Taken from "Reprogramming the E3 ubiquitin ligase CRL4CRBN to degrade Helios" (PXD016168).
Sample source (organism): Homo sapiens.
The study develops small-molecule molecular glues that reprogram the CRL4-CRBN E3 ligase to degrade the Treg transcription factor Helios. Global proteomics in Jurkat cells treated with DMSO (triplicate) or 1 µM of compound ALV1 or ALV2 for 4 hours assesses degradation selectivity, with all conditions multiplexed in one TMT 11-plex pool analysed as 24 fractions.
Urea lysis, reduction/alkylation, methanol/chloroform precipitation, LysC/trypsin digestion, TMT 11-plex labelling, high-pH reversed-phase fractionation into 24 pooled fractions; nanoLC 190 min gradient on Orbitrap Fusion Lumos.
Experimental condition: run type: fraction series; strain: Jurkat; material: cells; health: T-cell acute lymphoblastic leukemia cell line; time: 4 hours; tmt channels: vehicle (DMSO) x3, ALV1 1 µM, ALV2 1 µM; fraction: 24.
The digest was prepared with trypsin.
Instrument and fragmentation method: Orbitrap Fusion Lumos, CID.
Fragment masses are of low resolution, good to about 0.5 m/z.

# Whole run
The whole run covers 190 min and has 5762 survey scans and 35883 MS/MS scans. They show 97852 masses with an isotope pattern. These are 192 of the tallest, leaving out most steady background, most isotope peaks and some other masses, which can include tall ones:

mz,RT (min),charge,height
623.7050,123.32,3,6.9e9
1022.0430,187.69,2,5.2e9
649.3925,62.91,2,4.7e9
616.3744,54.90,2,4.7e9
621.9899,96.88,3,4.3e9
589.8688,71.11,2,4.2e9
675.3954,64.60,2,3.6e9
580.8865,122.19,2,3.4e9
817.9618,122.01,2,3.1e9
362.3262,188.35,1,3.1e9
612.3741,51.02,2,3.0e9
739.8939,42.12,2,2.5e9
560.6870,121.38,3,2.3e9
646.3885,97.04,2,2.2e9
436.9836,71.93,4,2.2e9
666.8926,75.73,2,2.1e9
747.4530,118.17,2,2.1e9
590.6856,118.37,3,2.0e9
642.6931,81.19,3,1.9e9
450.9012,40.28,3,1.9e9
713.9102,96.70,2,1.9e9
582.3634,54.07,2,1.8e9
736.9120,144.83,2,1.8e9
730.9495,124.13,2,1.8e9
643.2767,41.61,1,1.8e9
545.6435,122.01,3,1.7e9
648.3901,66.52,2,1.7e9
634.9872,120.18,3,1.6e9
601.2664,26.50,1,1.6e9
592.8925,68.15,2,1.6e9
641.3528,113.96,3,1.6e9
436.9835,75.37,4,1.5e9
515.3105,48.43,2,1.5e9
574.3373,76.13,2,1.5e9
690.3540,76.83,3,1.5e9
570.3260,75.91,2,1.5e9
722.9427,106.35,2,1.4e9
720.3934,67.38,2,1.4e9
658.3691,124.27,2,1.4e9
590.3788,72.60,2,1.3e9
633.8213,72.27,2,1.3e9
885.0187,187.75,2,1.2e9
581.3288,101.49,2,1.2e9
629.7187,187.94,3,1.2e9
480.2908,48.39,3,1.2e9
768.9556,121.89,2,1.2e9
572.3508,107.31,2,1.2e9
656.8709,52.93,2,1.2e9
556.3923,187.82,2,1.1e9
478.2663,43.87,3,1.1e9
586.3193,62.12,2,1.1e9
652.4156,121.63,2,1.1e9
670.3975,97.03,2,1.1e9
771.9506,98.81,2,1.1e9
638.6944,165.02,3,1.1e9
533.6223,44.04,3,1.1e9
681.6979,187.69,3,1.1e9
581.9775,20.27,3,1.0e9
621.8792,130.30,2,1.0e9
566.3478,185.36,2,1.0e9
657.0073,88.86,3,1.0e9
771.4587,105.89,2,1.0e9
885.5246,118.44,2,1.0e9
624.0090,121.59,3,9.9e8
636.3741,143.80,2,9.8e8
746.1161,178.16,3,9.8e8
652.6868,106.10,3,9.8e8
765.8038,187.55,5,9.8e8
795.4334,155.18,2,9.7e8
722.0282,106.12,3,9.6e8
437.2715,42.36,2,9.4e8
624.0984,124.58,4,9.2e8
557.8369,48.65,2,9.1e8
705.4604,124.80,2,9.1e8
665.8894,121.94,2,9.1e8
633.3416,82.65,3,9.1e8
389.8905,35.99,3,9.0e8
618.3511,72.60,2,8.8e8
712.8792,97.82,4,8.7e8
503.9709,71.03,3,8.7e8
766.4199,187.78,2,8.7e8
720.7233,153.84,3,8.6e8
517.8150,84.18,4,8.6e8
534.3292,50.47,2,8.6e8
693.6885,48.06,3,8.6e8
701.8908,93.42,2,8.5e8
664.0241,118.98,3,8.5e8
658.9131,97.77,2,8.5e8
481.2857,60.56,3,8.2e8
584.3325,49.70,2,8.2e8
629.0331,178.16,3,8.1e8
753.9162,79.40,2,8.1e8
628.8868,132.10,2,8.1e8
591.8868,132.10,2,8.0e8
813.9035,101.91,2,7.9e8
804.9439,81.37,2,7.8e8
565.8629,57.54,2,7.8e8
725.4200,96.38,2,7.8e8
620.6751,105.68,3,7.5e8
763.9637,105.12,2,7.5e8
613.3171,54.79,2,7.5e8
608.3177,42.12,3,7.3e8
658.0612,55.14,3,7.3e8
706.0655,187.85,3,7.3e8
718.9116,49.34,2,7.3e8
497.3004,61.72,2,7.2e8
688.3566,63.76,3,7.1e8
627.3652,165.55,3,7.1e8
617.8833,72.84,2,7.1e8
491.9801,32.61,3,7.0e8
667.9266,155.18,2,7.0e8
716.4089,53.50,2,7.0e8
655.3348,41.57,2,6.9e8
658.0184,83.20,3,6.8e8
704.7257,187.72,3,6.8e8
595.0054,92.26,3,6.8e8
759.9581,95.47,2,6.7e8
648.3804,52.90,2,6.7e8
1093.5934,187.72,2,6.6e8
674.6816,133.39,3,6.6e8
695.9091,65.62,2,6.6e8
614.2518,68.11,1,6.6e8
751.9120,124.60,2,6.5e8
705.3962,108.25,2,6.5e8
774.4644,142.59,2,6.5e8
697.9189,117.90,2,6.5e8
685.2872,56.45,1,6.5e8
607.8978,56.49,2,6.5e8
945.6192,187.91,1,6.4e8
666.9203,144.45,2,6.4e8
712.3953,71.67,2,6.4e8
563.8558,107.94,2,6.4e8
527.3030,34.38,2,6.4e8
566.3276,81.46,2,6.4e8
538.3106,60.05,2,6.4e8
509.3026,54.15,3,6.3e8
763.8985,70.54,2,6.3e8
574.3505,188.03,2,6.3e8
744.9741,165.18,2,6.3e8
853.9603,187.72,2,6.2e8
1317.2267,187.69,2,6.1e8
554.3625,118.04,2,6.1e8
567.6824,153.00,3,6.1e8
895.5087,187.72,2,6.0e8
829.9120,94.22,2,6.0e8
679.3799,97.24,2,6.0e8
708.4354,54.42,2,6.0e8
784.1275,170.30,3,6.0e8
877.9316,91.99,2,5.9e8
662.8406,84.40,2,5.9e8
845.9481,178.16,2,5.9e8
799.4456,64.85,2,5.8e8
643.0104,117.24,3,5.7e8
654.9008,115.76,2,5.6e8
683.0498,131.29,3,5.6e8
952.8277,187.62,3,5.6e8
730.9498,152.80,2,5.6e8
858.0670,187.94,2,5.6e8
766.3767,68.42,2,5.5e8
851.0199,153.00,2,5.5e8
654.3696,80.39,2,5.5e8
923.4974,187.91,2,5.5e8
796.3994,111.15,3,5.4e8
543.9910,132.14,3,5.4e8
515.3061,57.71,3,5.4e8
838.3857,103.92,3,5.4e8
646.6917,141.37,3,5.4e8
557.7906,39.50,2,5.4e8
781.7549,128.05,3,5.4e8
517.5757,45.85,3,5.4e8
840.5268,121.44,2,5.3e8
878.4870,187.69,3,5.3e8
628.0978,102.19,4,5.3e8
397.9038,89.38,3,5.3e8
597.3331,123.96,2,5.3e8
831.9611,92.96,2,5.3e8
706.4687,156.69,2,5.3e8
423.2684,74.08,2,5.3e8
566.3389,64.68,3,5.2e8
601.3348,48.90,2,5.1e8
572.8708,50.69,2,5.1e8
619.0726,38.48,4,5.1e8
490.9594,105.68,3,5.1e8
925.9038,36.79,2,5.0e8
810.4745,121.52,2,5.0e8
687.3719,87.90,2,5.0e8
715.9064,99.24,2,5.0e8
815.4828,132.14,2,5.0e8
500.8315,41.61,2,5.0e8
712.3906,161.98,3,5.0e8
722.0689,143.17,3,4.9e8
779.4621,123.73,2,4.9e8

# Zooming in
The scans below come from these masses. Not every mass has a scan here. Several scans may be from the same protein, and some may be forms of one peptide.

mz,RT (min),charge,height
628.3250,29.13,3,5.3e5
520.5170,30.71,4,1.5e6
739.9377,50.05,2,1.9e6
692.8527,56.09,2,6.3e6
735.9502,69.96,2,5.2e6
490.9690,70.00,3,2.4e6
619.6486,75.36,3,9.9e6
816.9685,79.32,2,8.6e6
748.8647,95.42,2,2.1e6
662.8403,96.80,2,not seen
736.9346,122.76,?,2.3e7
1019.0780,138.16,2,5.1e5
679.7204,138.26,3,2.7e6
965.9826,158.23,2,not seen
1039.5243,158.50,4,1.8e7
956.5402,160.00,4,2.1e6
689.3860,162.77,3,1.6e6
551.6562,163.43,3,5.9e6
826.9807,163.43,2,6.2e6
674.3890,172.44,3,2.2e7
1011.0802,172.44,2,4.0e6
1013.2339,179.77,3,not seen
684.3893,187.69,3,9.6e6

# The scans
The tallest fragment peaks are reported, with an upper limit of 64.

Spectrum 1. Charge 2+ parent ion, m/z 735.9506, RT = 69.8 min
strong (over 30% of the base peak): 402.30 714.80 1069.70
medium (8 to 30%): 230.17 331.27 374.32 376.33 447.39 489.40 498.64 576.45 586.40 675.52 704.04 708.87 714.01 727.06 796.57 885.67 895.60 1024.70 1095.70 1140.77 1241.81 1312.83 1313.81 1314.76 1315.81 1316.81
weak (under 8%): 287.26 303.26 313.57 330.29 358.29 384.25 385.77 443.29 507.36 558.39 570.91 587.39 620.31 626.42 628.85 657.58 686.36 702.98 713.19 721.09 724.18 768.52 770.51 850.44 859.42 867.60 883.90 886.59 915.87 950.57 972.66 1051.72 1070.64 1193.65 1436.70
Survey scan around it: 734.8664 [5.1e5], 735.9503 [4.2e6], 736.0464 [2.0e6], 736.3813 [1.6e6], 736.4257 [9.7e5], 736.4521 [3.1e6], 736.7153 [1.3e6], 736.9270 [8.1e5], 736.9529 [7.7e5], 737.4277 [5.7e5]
Sequence: (+229.16)-TAPSPLVEAK(+229.16) [almost certain, 99%]
Protein: DENN domain-containing protein 1A (DENND1A, Q8TEH3)
Peak annotations: 376.33: y1 | 447.39: y2 | 576.45: y3 | 675.52: y4 | 885.67: y6 | 443.29: y6^2 | 972.66: y7 | 1069.70: y8 | 1140.77: y9 | 570.91: y9^2 | 331.27: b1 | 402.30: b2 | 586.40: b4 | 796.57: b6 | 895.60: b7 | 1024.70: b8 | 1095.70: b9 | 358.29: y1-H2O | 657.58: y4-H2O | 770.51: y5-H2O | 1051.72: y8-H2O | 384.25: b2-H2O | 303.26: a1 | 374.32: a2 | 768.52: a6 | 727.06: parent-H2O^2 | 587.39: b4 13C | 886.59: y6 13C | 1070.64: y8 13C

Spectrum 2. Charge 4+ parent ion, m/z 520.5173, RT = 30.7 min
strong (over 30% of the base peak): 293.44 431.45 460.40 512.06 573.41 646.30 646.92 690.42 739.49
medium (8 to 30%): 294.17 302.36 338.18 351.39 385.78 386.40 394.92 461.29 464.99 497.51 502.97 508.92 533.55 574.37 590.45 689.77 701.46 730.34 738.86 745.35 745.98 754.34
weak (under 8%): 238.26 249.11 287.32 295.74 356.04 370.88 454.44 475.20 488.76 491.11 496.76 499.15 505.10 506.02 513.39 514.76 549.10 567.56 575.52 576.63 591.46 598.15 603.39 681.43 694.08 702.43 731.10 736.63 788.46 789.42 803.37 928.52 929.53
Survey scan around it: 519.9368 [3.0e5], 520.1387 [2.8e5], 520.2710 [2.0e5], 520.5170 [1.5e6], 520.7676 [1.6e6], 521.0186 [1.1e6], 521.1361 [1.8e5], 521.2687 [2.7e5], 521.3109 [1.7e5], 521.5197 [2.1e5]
Sequence: (+229.16)-TELQSPEHPLDQHYR [almost certain, 99%]
Protein: Poly [ADP-ribose] polymerase 2 (PARP2, Q9UGN5)
Peak annotations: 338.18: y2 | 475.20: y3 | 603.39: y4 | 302.36: y4^2 | 928.52: y7 | 464.99: y7^2 | 533.55: y8^2 | 646.30: y10^2 | 431.45: y10^3 | 689.77: y11^2 | 754.34: y12^2 | 502.97: y12^3 | 460.40: b2 | 573.41: b3 | 701.46: b4 | 788.46: b5 | 394.92: b5^2 | 738.86: b11^2 | 461.29: b2 13C | 574.37: b3 13C | 702.43: b4 13C | 789.42: b5 13C

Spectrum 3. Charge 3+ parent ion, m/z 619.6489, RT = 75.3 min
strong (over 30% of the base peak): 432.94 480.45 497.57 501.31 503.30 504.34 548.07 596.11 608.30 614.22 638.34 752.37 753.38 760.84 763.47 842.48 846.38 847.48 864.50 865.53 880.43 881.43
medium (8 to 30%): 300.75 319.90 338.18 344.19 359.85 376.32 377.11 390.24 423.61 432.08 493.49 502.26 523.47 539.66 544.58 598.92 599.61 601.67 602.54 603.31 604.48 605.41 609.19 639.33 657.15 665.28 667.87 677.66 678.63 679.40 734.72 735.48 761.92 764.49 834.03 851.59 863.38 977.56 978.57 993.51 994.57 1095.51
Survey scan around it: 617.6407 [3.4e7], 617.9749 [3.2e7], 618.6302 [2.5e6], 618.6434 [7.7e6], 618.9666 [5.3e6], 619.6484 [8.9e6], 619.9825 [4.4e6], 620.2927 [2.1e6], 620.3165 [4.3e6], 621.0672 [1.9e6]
Sequence: (+229.16)-C(+57.02)IPYTLQNHYYR [almost certain, 99%]
Protein: Poly(A)-specific ribonuclease PARN (PARN, O95453)
Peak annotations: 338.18: y2 | 501.31: y3 | 638.34: y4 | 319.90: y4^2 | 752.37: y5 | 880.43: y6 | 993.51: y7 | 497.57: y7^2 | 548.07: y8^2 | 734.72: y11^2 | 390.24: b1 | 503.30: b2 | 763.47: b4 | 864.50: b5 | 977.56: b6 | 760.84: b10^2 | 863.38: y6-NH3 | 480.45: b6-H2O^2 | 504.34: b2 13C | 865.53: b5 13C

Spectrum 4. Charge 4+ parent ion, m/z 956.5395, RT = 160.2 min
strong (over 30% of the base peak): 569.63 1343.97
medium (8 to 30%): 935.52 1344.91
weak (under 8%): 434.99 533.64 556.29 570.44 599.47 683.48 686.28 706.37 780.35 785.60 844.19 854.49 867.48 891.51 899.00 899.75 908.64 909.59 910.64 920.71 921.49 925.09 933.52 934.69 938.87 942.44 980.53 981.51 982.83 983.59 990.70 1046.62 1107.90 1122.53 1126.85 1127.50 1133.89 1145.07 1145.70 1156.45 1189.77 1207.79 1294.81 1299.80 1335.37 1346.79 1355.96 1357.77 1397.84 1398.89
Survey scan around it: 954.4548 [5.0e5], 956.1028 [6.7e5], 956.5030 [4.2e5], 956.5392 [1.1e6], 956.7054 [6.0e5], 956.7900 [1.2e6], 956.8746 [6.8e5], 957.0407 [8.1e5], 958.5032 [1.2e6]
Sequence: (+229.16)-QGLALRPGDPPLLPPRPPQGLEPTLQPSAPQQAR via the M+1 peak [more likely than not, 75%]
Protein: DENN domain-containing protein 1A (DENND1A, Q8TEH3), if the peptide is right
Peak annotations: 569.63: b9^2 | 1107.90: b30^3

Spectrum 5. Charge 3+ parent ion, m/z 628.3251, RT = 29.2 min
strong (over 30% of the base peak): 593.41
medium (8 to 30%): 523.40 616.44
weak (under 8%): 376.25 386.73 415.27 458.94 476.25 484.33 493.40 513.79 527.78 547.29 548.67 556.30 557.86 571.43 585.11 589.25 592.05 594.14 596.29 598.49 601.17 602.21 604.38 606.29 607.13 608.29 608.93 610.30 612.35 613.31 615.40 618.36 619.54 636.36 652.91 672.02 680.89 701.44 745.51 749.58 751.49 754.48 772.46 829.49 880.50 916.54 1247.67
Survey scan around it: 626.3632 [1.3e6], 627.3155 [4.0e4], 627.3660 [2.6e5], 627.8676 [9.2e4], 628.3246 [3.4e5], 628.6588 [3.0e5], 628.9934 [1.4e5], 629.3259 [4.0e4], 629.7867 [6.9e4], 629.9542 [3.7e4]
Sequence: (+229.16)-SQGGAAAGSSEDLM(+15.99)K(+229.16) [almost certain, 99%]
Protein: ADP-ribosylation factor-binding protein GGA1 (GGA1, Q9UJY5)
Peak annotations: 523.40: y2 | 751.49: y4 | 880.50: y5 | 556.30: y8^2 | 592.05: y9^2 | 701.44: b6 | 772.46: b7 | 829.49: b8 | 415.27: b8^2 | 916.54: b9 | 458.94: b9^2 | 680.89: b13^2 | 493.40: b10-H2O^2 | 745.51: b14-H2O^2

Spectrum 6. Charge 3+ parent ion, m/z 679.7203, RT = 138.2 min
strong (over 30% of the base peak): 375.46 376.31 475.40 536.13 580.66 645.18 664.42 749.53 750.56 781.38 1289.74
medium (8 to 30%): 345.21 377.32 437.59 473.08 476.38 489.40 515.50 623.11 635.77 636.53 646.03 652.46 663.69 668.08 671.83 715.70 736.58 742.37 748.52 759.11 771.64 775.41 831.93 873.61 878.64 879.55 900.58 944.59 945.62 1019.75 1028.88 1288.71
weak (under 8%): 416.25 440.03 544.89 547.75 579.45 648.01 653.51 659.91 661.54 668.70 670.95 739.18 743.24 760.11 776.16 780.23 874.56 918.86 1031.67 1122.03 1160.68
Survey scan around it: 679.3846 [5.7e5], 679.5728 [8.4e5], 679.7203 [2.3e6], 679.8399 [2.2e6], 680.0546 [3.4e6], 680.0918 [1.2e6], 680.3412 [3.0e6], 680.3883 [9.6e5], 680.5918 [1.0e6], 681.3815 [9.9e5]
Sequence: (+229.16)-VLM(+15.99)GNIASGAEPYIK(+229.16) [almost certain, 99%]
Protein: Dedicator of cytokinesis protein 10 (DOCK10, Q96BY6)
Peak annotations: 376.31: y1 | 489.40: y2 | 652.46: y3 | 749.53: y4 | 375.46: y4^2 | 878.64: y5 | 440.03: y5^2 | 475.40: y6^2 | 873.61: b6 | 944.59: b7 | 473.08: b7^2 | 1031.67: b8 | 544.89: b9^2 | 580.66: b10^2 | 1288.71: b11 | 645.18: b11^2 | 831.93: b14^2 | 742.37: b5-H2O | 536.13: b9-H2O^2 | 377.32: y1 13C | 743.24: b5-H2O 13C | 874.56: b6 13C

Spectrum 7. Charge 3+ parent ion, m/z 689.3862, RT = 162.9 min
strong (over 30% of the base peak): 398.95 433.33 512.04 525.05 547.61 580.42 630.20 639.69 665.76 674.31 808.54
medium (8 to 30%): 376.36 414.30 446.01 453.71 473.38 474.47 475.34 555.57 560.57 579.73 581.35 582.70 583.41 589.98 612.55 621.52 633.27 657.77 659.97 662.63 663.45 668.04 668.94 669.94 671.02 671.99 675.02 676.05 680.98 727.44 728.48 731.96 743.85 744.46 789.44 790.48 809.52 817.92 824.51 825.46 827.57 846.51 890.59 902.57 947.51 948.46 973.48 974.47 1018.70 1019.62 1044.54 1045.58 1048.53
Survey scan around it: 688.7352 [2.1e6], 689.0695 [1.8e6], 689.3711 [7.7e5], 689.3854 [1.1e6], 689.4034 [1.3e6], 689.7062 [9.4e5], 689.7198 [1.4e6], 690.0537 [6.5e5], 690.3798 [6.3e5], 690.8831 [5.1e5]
Sequence: (+229.16)-IAPPEAPITGYM(+15.99)FGK(+229.16) [almost certain, 99%]
Protein: Poly [ADP-ribose] polymerase 2 (PARP2, Q9UGN5)
Peak annotations: 376.36: y1 | 433.33: y2 | 580.42: y3 | 727.44: y4 | 890.59: y5 | 947.51: y6 | 474.47: y6^2 | 1048.53: y7 | 525.05: y7^2 | 630.20: y9^2 | 665.76: y10^2 | 414.30: b2 | 808.54: b6 | 1018.70: b8 | 560.57: b9^2 | 743.85: b12^2 | 809.52: b6 13C | 1019.62: b8 13C

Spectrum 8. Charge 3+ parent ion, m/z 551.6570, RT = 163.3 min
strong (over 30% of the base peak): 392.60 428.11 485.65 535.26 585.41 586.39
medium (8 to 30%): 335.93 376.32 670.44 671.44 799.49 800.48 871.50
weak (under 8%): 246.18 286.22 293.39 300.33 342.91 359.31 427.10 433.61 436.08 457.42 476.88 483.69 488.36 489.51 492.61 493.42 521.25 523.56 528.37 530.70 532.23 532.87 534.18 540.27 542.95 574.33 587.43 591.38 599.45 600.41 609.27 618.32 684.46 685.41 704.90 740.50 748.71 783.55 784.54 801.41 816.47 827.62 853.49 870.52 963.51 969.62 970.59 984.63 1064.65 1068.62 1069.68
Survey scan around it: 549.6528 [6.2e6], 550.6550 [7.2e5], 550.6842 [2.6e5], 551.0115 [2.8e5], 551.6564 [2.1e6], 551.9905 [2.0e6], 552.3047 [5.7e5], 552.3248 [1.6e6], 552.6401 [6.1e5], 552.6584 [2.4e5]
Sequence: (+229.16)-ALNAALADVPELAR [almost certain, 99%]
Protein: 1,4-alpha-glucan-branching enzyme (GBE1, Q04446)
Peak annotations: 585.41: y5 | 293.39: y5^2 | 684.46: y6 | 342.91: y6^2 | 799.49: y7 | 870.52: y8 | 436.08: y8^2 | 492.61: y9^2 | 599.45: b4 | 670.44: b5 | 335.93: b5^2 | 783.55: b6 | 428.11: b7^2 | 969.62: b8 | 485.65: b8^2 | 535.26: b9^2 | 600.41: b4 13C

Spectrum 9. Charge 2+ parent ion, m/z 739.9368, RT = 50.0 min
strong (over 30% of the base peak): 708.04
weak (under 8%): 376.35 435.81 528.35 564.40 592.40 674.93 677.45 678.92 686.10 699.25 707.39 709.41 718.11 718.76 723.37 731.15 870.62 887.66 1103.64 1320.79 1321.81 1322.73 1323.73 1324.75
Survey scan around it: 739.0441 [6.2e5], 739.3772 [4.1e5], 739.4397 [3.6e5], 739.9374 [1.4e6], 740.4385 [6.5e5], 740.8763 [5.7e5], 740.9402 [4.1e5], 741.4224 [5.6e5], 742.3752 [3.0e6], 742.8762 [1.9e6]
Sequence: (+229.16)-TNM(+15.99)PIITSK(+229.16) [highly likely, 90%]
Protein: tRNA-splicing endonuclease subunit Sen2 (TSEN2, Q8NCE0)
Peak annotations: 376.35: y1 | 887.66: y6 | 1103.64: b8 | 731.15: parent-H2O^2

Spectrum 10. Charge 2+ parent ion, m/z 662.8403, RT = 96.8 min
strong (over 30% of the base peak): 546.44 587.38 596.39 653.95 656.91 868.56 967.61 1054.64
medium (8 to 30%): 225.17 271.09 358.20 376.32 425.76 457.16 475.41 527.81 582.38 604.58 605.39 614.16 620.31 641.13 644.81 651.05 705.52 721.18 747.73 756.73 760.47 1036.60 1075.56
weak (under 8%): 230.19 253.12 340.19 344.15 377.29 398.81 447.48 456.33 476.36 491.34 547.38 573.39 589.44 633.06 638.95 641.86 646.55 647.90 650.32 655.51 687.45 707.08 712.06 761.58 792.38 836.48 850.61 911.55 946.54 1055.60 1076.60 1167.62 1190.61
Sequence: (+229.16)-FNLTYVSHD [almost certain, 99%]
Protein: Threonine--tRNA ligase 1, cytoplasmic (TARS1, P26639)
Peak annotations: 271.09: y2 | 358.20: y3 | 457.16: y4 | 620.31: y5 | 377.29: b1 | 491.34: b2 | 604.58: b3 | 705.52: b4 | 868.56: b5 | 967.61: b6 | 1054.64: b7 | 596.39: b8^2 | 253.12: y2-H2O | 340.19: y3-H2O | 587.38: b3-NH3 | 687.45: b4-H2O | 850.61: b5-H2O | 1036.60: b7-H2O | 653.95: parent-H2O^2 | 1055.60: b7 13C

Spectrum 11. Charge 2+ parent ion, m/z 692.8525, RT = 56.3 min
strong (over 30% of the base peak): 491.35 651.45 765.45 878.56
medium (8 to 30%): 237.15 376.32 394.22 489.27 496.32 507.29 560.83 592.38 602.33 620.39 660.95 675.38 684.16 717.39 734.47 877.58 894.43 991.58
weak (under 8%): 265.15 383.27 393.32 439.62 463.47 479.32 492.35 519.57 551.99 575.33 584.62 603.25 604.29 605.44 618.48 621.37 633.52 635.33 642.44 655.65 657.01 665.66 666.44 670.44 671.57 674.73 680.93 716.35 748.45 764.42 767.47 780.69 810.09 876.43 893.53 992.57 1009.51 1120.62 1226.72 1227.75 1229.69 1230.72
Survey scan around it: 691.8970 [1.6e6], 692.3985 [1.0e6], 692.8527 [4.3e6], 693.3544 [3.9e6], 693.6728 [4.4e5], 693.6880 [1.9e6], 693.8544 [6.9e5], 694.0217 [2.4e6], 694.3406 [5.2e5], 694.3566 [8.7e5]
Sequence: TYELLNC(+57.02)DK(+229.16) [almost certain, 99%]
Protein: Ribosomal RNA small subunit methyltransferase NEP1 (EMG1, Q92979)
Peak annotations: 376.32: y1 | 491.35: y2 | 651.45: y3 | 765.45: y4 | 383.27: y4^2 | 878.56: y5 | 991.58: y6 | 496.32: y6^2 | 1120.62: y7 | 560.83: y7^2 | 642.44: y8^2 | 265.15: b2 | 394.22: b3 | 507.29: b4 | 620.39: b5 | 734.47: b6 | 894.43: b7 | 1009.51: b8 | 748.45: y4-NH3 | 489.27: b4-H2O | 602.33: b5-H2O | 716.35: b6-H2O | 717.39: b6-NH3 | 876.43: b7-H2O | 237.15: a2 | 479.32: a4 | 592.38: a5 | 684.16: parent-H2O^2 | 492.35: y2 13C | 603.25: b5-H2O 13C | 621.37: b5 13C

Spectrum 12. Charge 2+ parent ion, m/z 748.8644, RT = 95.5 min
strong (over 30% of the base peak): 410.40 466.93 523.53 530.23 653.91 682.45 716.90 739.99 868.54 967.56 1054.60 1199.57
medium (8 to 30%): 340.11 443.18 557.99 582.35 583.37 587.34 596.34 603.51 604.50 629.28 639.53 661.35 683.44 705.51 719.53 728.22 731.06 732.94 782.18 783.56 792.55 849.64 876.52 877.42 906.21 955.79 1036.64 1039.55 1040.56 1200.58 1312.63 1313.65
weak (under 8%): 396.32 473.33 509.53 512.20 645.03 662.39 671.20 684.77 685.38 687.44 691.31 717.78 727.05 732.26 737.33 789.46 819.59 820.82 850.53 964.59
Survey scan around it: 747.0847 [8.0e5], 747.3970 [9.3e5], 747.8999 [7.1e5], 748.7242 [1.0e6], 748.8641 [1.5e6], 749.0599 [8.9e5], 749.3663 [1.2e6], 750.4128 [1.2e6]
Relative to scan 10, this peptide measures about 172.05 Da heavier. Shared peaks include scan 10's b4, b5, b6, b7 and b8^2. Shifted by that mass: that scan's y2 to 443.18 (y4 here), y3 to 530.23 (y5 here), y4 to 629.28 (y6 here).
Sequence: (+229.16)-FNLTYVSHDGD [almost certain, 99%]
Protein: Threonine--tRNA ligase 1, cytoplasmic (TARS1, P26639)
Peak annotations: 443.18: y4 | 530.23: y5 | 629.28: y6 | 705.51: b4 | 868.54: b5 | 967.56: b6 | 1054.60: b7 | 596.34: b8^2 | 653.91: b9^2 | 682.45: b10^2 | 512.20: y5-H2O | 473.33: b2-H2O | 587.34: b3-NH3 | 687.44: b4-H2O | 1036.64: b7-H2O | 739.99: parent-H2O^2

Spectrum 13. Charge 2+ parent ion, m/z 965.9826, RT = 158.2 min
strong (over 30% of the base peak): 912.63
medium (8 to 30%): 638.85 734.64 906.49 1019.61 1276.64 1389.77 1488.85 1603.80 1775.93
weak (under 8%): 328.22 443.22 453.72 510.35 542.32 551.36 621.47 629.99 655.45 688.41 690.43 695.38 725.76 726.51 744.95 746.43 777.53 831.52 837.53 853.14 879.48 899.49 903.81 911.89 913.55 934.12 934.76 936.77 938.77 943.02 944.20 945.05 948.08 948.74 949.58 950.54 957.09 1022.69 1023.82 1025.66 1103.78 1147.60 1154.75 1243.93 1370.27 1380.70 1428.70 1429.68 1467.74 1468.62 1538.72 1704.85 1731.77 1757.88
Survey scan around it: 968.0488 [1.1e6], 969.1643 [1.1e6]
Sequence: (+229.16)-YGTPEELQELVDTAH [almost certain, 99%]
Protein: 1,4-alpha-glucan-branching enzyme (GBE1, Q04446)
Peak annotations: 328.22: y3 | 443.22: y4 | 542.32: y5 | 655.45: y6 | 912.63: y8 | 1025.66: y9 | 1154.75: y10 | 1380.70: y12 | 551.36: b3 | 777.53: b5 | 906.49: b6 | 1019.61: b7 | 1147.60: b8 | 1276.64: b9 | 1389.77: b10 | 1488.85: b11 | 1603.80: b12 | 1704.85: b13 | 1775.93: b14 | 1757.88: b14-H2O | 957.09: parent-H2O^2 | 913.55: y8 13C

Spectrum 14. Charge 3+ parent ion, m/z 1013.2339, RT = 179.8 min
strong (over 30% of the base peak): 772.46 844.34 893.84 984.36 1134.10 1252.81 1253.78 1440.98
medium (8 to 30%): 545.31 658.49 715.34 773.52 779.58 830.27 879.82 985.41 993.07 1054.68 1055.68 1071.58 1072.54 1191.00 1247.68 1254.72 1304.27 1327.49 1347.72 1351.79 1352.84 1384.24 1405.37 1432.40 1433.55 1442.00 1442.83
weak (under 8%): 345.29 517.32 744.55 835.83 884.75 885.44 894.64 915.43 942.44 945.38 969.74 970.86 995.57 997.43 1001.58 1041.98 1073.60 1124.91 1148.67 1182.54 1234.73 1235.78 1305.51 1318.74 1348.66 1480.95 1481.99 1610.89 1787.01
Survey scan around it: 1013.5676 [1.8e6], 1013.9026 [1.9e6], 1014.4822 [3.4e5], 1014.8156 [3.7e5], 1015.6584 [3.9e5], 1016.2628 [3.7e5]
Sequence: (+229.16)-DSILNPSDK(+229.16)EEVPTPTLGSITIPR [almost certain, 99%]
Protein: DENN domain-containing protein 1A (DENND1A, Q8TEH3)
Peak annotations: 1054.68: y10 | 1252.81: y12 | 1351.79: y13 | 1480.95: y14 | 984.36: y16^2 | 1041.98: y17^2 | 1134.10: y19^2 | 1191.00: y20^2 | 1247.68: y21^2 | 1347.72: y23^2 | 345.29: b1 | 545.31: b3 | 658.49: b4 | 772.46: b5 | 1071.58: b8 | 715.34: b9^2 | 779.58: b10^2 | 844.34: b11^2 | 893.84: b12^2 | 1327.49: b21^2 | 1384.24: b22^2 | 1432.40: b23^2 | 1234.73: y12-H2O | 884.75: b12-H2O^2 | 517.32: a3 | 744.55: a5 | 773.52: b5 13C | 1055.68: y10 13C | 1072.54: b8 13C | 1253.78: y12 13C | 1481.99: y14 13C

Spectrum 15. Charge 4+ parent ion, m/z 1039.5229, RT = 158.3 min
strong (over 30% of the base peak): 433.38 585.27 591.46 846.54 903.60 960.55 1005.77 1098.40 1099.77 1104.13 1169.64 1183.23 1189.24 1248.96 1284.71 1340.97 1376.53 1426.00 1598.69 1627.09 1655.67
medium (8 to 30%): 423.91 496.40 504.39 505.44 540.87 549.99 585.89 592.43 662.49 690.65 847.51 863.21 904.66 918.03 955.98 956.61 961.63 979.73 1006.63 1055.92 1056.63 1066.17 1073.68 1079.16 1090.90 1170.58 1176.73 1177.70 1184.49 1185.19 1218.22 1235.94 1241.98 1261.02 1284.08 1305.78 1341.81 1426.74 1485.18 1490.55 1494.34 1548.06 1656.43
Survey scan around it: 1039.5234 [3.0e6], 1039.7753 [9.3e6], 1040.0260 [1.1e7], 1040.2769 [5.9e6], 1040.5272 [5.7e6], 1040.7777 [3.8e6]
Sequence: (+229.16)-GHGDTAASTAAPLSEEGEVTSGLQALAVEDTGGPSASAGK(+229.16) [almost certain, 98%]
Protein: PAXIP1-associated glutamate-rich protein 1 (PAGR1, Q9BTK6)
Peak annotations: 433.38: y2 | 504.39: y3 | 591.46: y4 | 662.49: y5 | 846.54: y7 | 423.91: y7^2 | 903.60: y8 | 960.55: y9 | 1176.73: y11 | 1305.78: y12 | 979.73: y19^2 | 1073.68: y21^2 | 549.99: b10^2 | 1169.64: b11 | 585.27: b11^2 | 690.65: b13^2 | 863.21: b16^2 | 955.98: b18^2 | 1005.77: b19^2 | 1055.92: b20^2 | 1099.77: b21^2 | 1184.49: b23^2 | 1248.96: b24^2 | 1284.08: b25^2 | 1340.97: b26^2 | 1376.53: b27^2 | 1426.00: b28^2 | 1490.55: b29^2 | 1548.06: b30^2 | 1598.69: b31^2 | 1627.09: b32^2 | 1655.67: b33^2 | 592.43: y4 13C | 847.51: y7 13C | 904.66: y8 13C | 961.63: y9 13C | 1170.58: b11 13C | 1177.70: y11 13C

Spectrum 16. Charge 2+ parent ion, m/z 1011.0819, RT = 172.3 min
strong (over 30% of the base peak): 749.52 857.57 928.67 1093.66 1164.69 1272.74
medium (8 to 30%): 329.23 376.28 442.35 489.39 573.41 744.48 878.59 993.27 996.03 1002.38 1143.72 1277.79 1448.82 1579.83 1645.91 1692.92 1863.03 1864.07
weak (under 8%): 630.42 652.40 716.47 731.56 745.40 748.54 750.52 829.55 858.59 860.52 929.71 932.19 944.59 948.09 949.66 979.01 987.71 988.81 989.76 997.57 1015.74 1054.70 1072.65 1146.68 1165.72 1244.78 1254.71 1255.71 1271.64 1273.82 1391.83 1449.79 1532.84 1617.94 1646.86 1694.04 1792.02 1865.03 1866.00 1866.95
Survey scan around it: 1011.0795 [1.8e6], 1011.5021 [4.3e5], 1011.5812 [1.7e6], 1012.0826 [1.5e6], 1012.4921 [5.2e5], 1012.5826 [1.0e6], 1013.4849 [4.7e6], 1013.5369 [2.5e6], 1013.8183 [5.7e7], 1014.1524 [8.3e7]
Against scan 6, this peptide measures about 15.99 Da lighter. Recurring here: scan 6's y1, y2, y3, y4 and y5. Moved by the same mass: that scan's b6 to 857.57, b7 to 928.67, b8 to 1015.74, b11 to 1272.74.
Sequence: (+229.16)-VLMGNIASGAEPYIK(+229.16) [almost certain, 99%]
Protein: Dedicator of cytokinesis protein 10 (DOCK10, Q96BY6)
Peak annotations: 376.28: y1 | 489.39: y2 | 652.40: y3 | 749.52: y4 | 878.59: y5 | 949.66: y6 | 1093.66: y8 | 1164.69: y9 | 1277.79: y10 | 1391.83: y11 | 1448.82: y12 | 1579.83: y13 | 1692.92: y14 | 329.23: b1 | 442.35: b2 | 573.41: b3 | 630.42: b4 | 744.48: b5 | 857.57: b6 | 928.67: b7 | 1015.74: b8 | 1072.65: b9 | 1143.72: b10 | 1272.74: b11 | 1532.84: b13 | 1645.91: b14 | 731.56: y4-H2O | 860.52: y5-H2O | 1146.68: y9-H2O | 997.57: b8-H2O | 1054.70: b9-H2O | 1254.71: b11-H2O | 1255.71: b11-NH3 | 716.47: a5 | 829.55: a6 | 987.71: a8 | 1244.78: a11 | 1617.94: a14 | 1002.38: parent-H2O^2 | 745.40: b5 13C | 750.52: y4 13C | 858.59: b6 13C | 929.71: b7 13C | 1165.72: y9 13C | 1273.82: b11 13C | 1449.79: y12 13C | 1646.86: b14 13C | 1694.04: y14 13C

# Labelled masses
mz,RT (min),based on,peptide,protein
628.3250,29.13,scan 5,(+229.16)-SQGGAAAGSSEDLM(+15.99)K(+229.16),GGA1
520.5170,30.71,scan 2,(+229.16)-TELQSPEHPLDQHYR,PARP2
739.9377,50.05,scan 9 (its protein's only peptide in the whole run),(+229.16)-TNM(+15.99)PIITSK(+229.16),TSEN2 (rests on one peptide)
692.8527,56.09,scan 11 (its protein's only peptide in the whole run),TYELLNC(+57.02)DK(+229.16),EMG1 (rests on one peptide)
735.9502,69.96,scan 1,(+229.16)-TAPSPLVEAK(+229.16),DENND1A
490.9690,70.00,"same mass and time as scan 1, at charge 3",(+229.16)-TAPSPLVEAK(+229.16),DENND1A
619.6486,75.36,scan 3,(+229.16)-C(+57.02)IPYTLQNHYYR,PARN
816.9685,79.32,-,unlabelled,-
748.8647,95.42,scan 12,(+229.16)-FNLTYVSHDGD,TARS1
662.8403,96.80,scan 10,(+229.16)-FNLTYVSHD,TARS1
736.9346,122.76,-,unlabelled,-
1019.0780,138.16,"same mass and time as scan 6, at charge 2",(+229.16)-VLM(+15.99)GNIASGAEPYIK(+229.16),DOCK10
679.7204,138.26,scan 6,(+229.16)-VLM(+15.99)GNIASGAEPYIK(+229.16),DOCK10
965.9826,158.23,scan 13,(+229.16)-YGTPEELQELVDTAH,GBE1
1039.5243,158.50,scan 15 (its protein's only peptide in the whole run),(+229.16)-GHGDTAASTAAPLSEEGEVTSGLQALAVEDTGGPSASAGK(+229.16),PAGR1 (rests on one peptide)
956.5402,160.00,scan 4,(+229.16)-QGLALRPGDPPLLPPRPPQGLEPTLQPSAPQQAR via the M+1 peak (uncertain),"DENND1A, if the peptide is right"
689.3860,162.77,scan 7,(+229.16)-IAPPEAPITGYM(+15.99)FGK(+229.16),PARP2
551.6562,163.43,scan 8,(+229.16)-ALNAALADVPELAR,GBE1
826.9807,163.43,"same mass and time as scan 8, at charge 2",(+229.16)-ALNAALADVPELAR,GBE1
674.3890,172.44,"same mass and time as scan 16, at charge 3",(+229.16)-VLMGNIASGAEPYIK(+229.16),DOCK10
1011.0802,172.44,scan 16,(+229.16)-VLMGNIASGAEPYIK(+229.16),DOCK10
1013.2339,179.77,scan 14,(+229.16)-DSILNPSDK(+229.16)EEVPTPTLGSITIPR,DENND1A
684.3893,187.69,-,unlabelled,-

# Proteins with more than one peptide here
- Scans 1 and 14: 2 peptides of DENN domain-containing protein 1A (DENND1A, Q8TEH3). These scans cover residues 470-479 and 678-701 of its 1009 residues. Scan 4 may belong here too.
- Scans 2 and 7: 2 peptides of Poly [ADP-ribose] polymerase 2 (PARP2, Q9UGN5). These scans cover residues 349-363 and 445-459 of its 583 residues.
- Scans 8 and 13: 2 peptides of 1,4-alpha-glucan-branching enzyme (GBE1, Q04446). These scans cover residues 17-30 and 263-277 of its 702 residues.
- Scans 10 and 12: 2 peptides of Threonine--tRNA ligase 1, cytoplasmic (TARS1, P26639). These scans cover residues 571-581 of its 723 residues.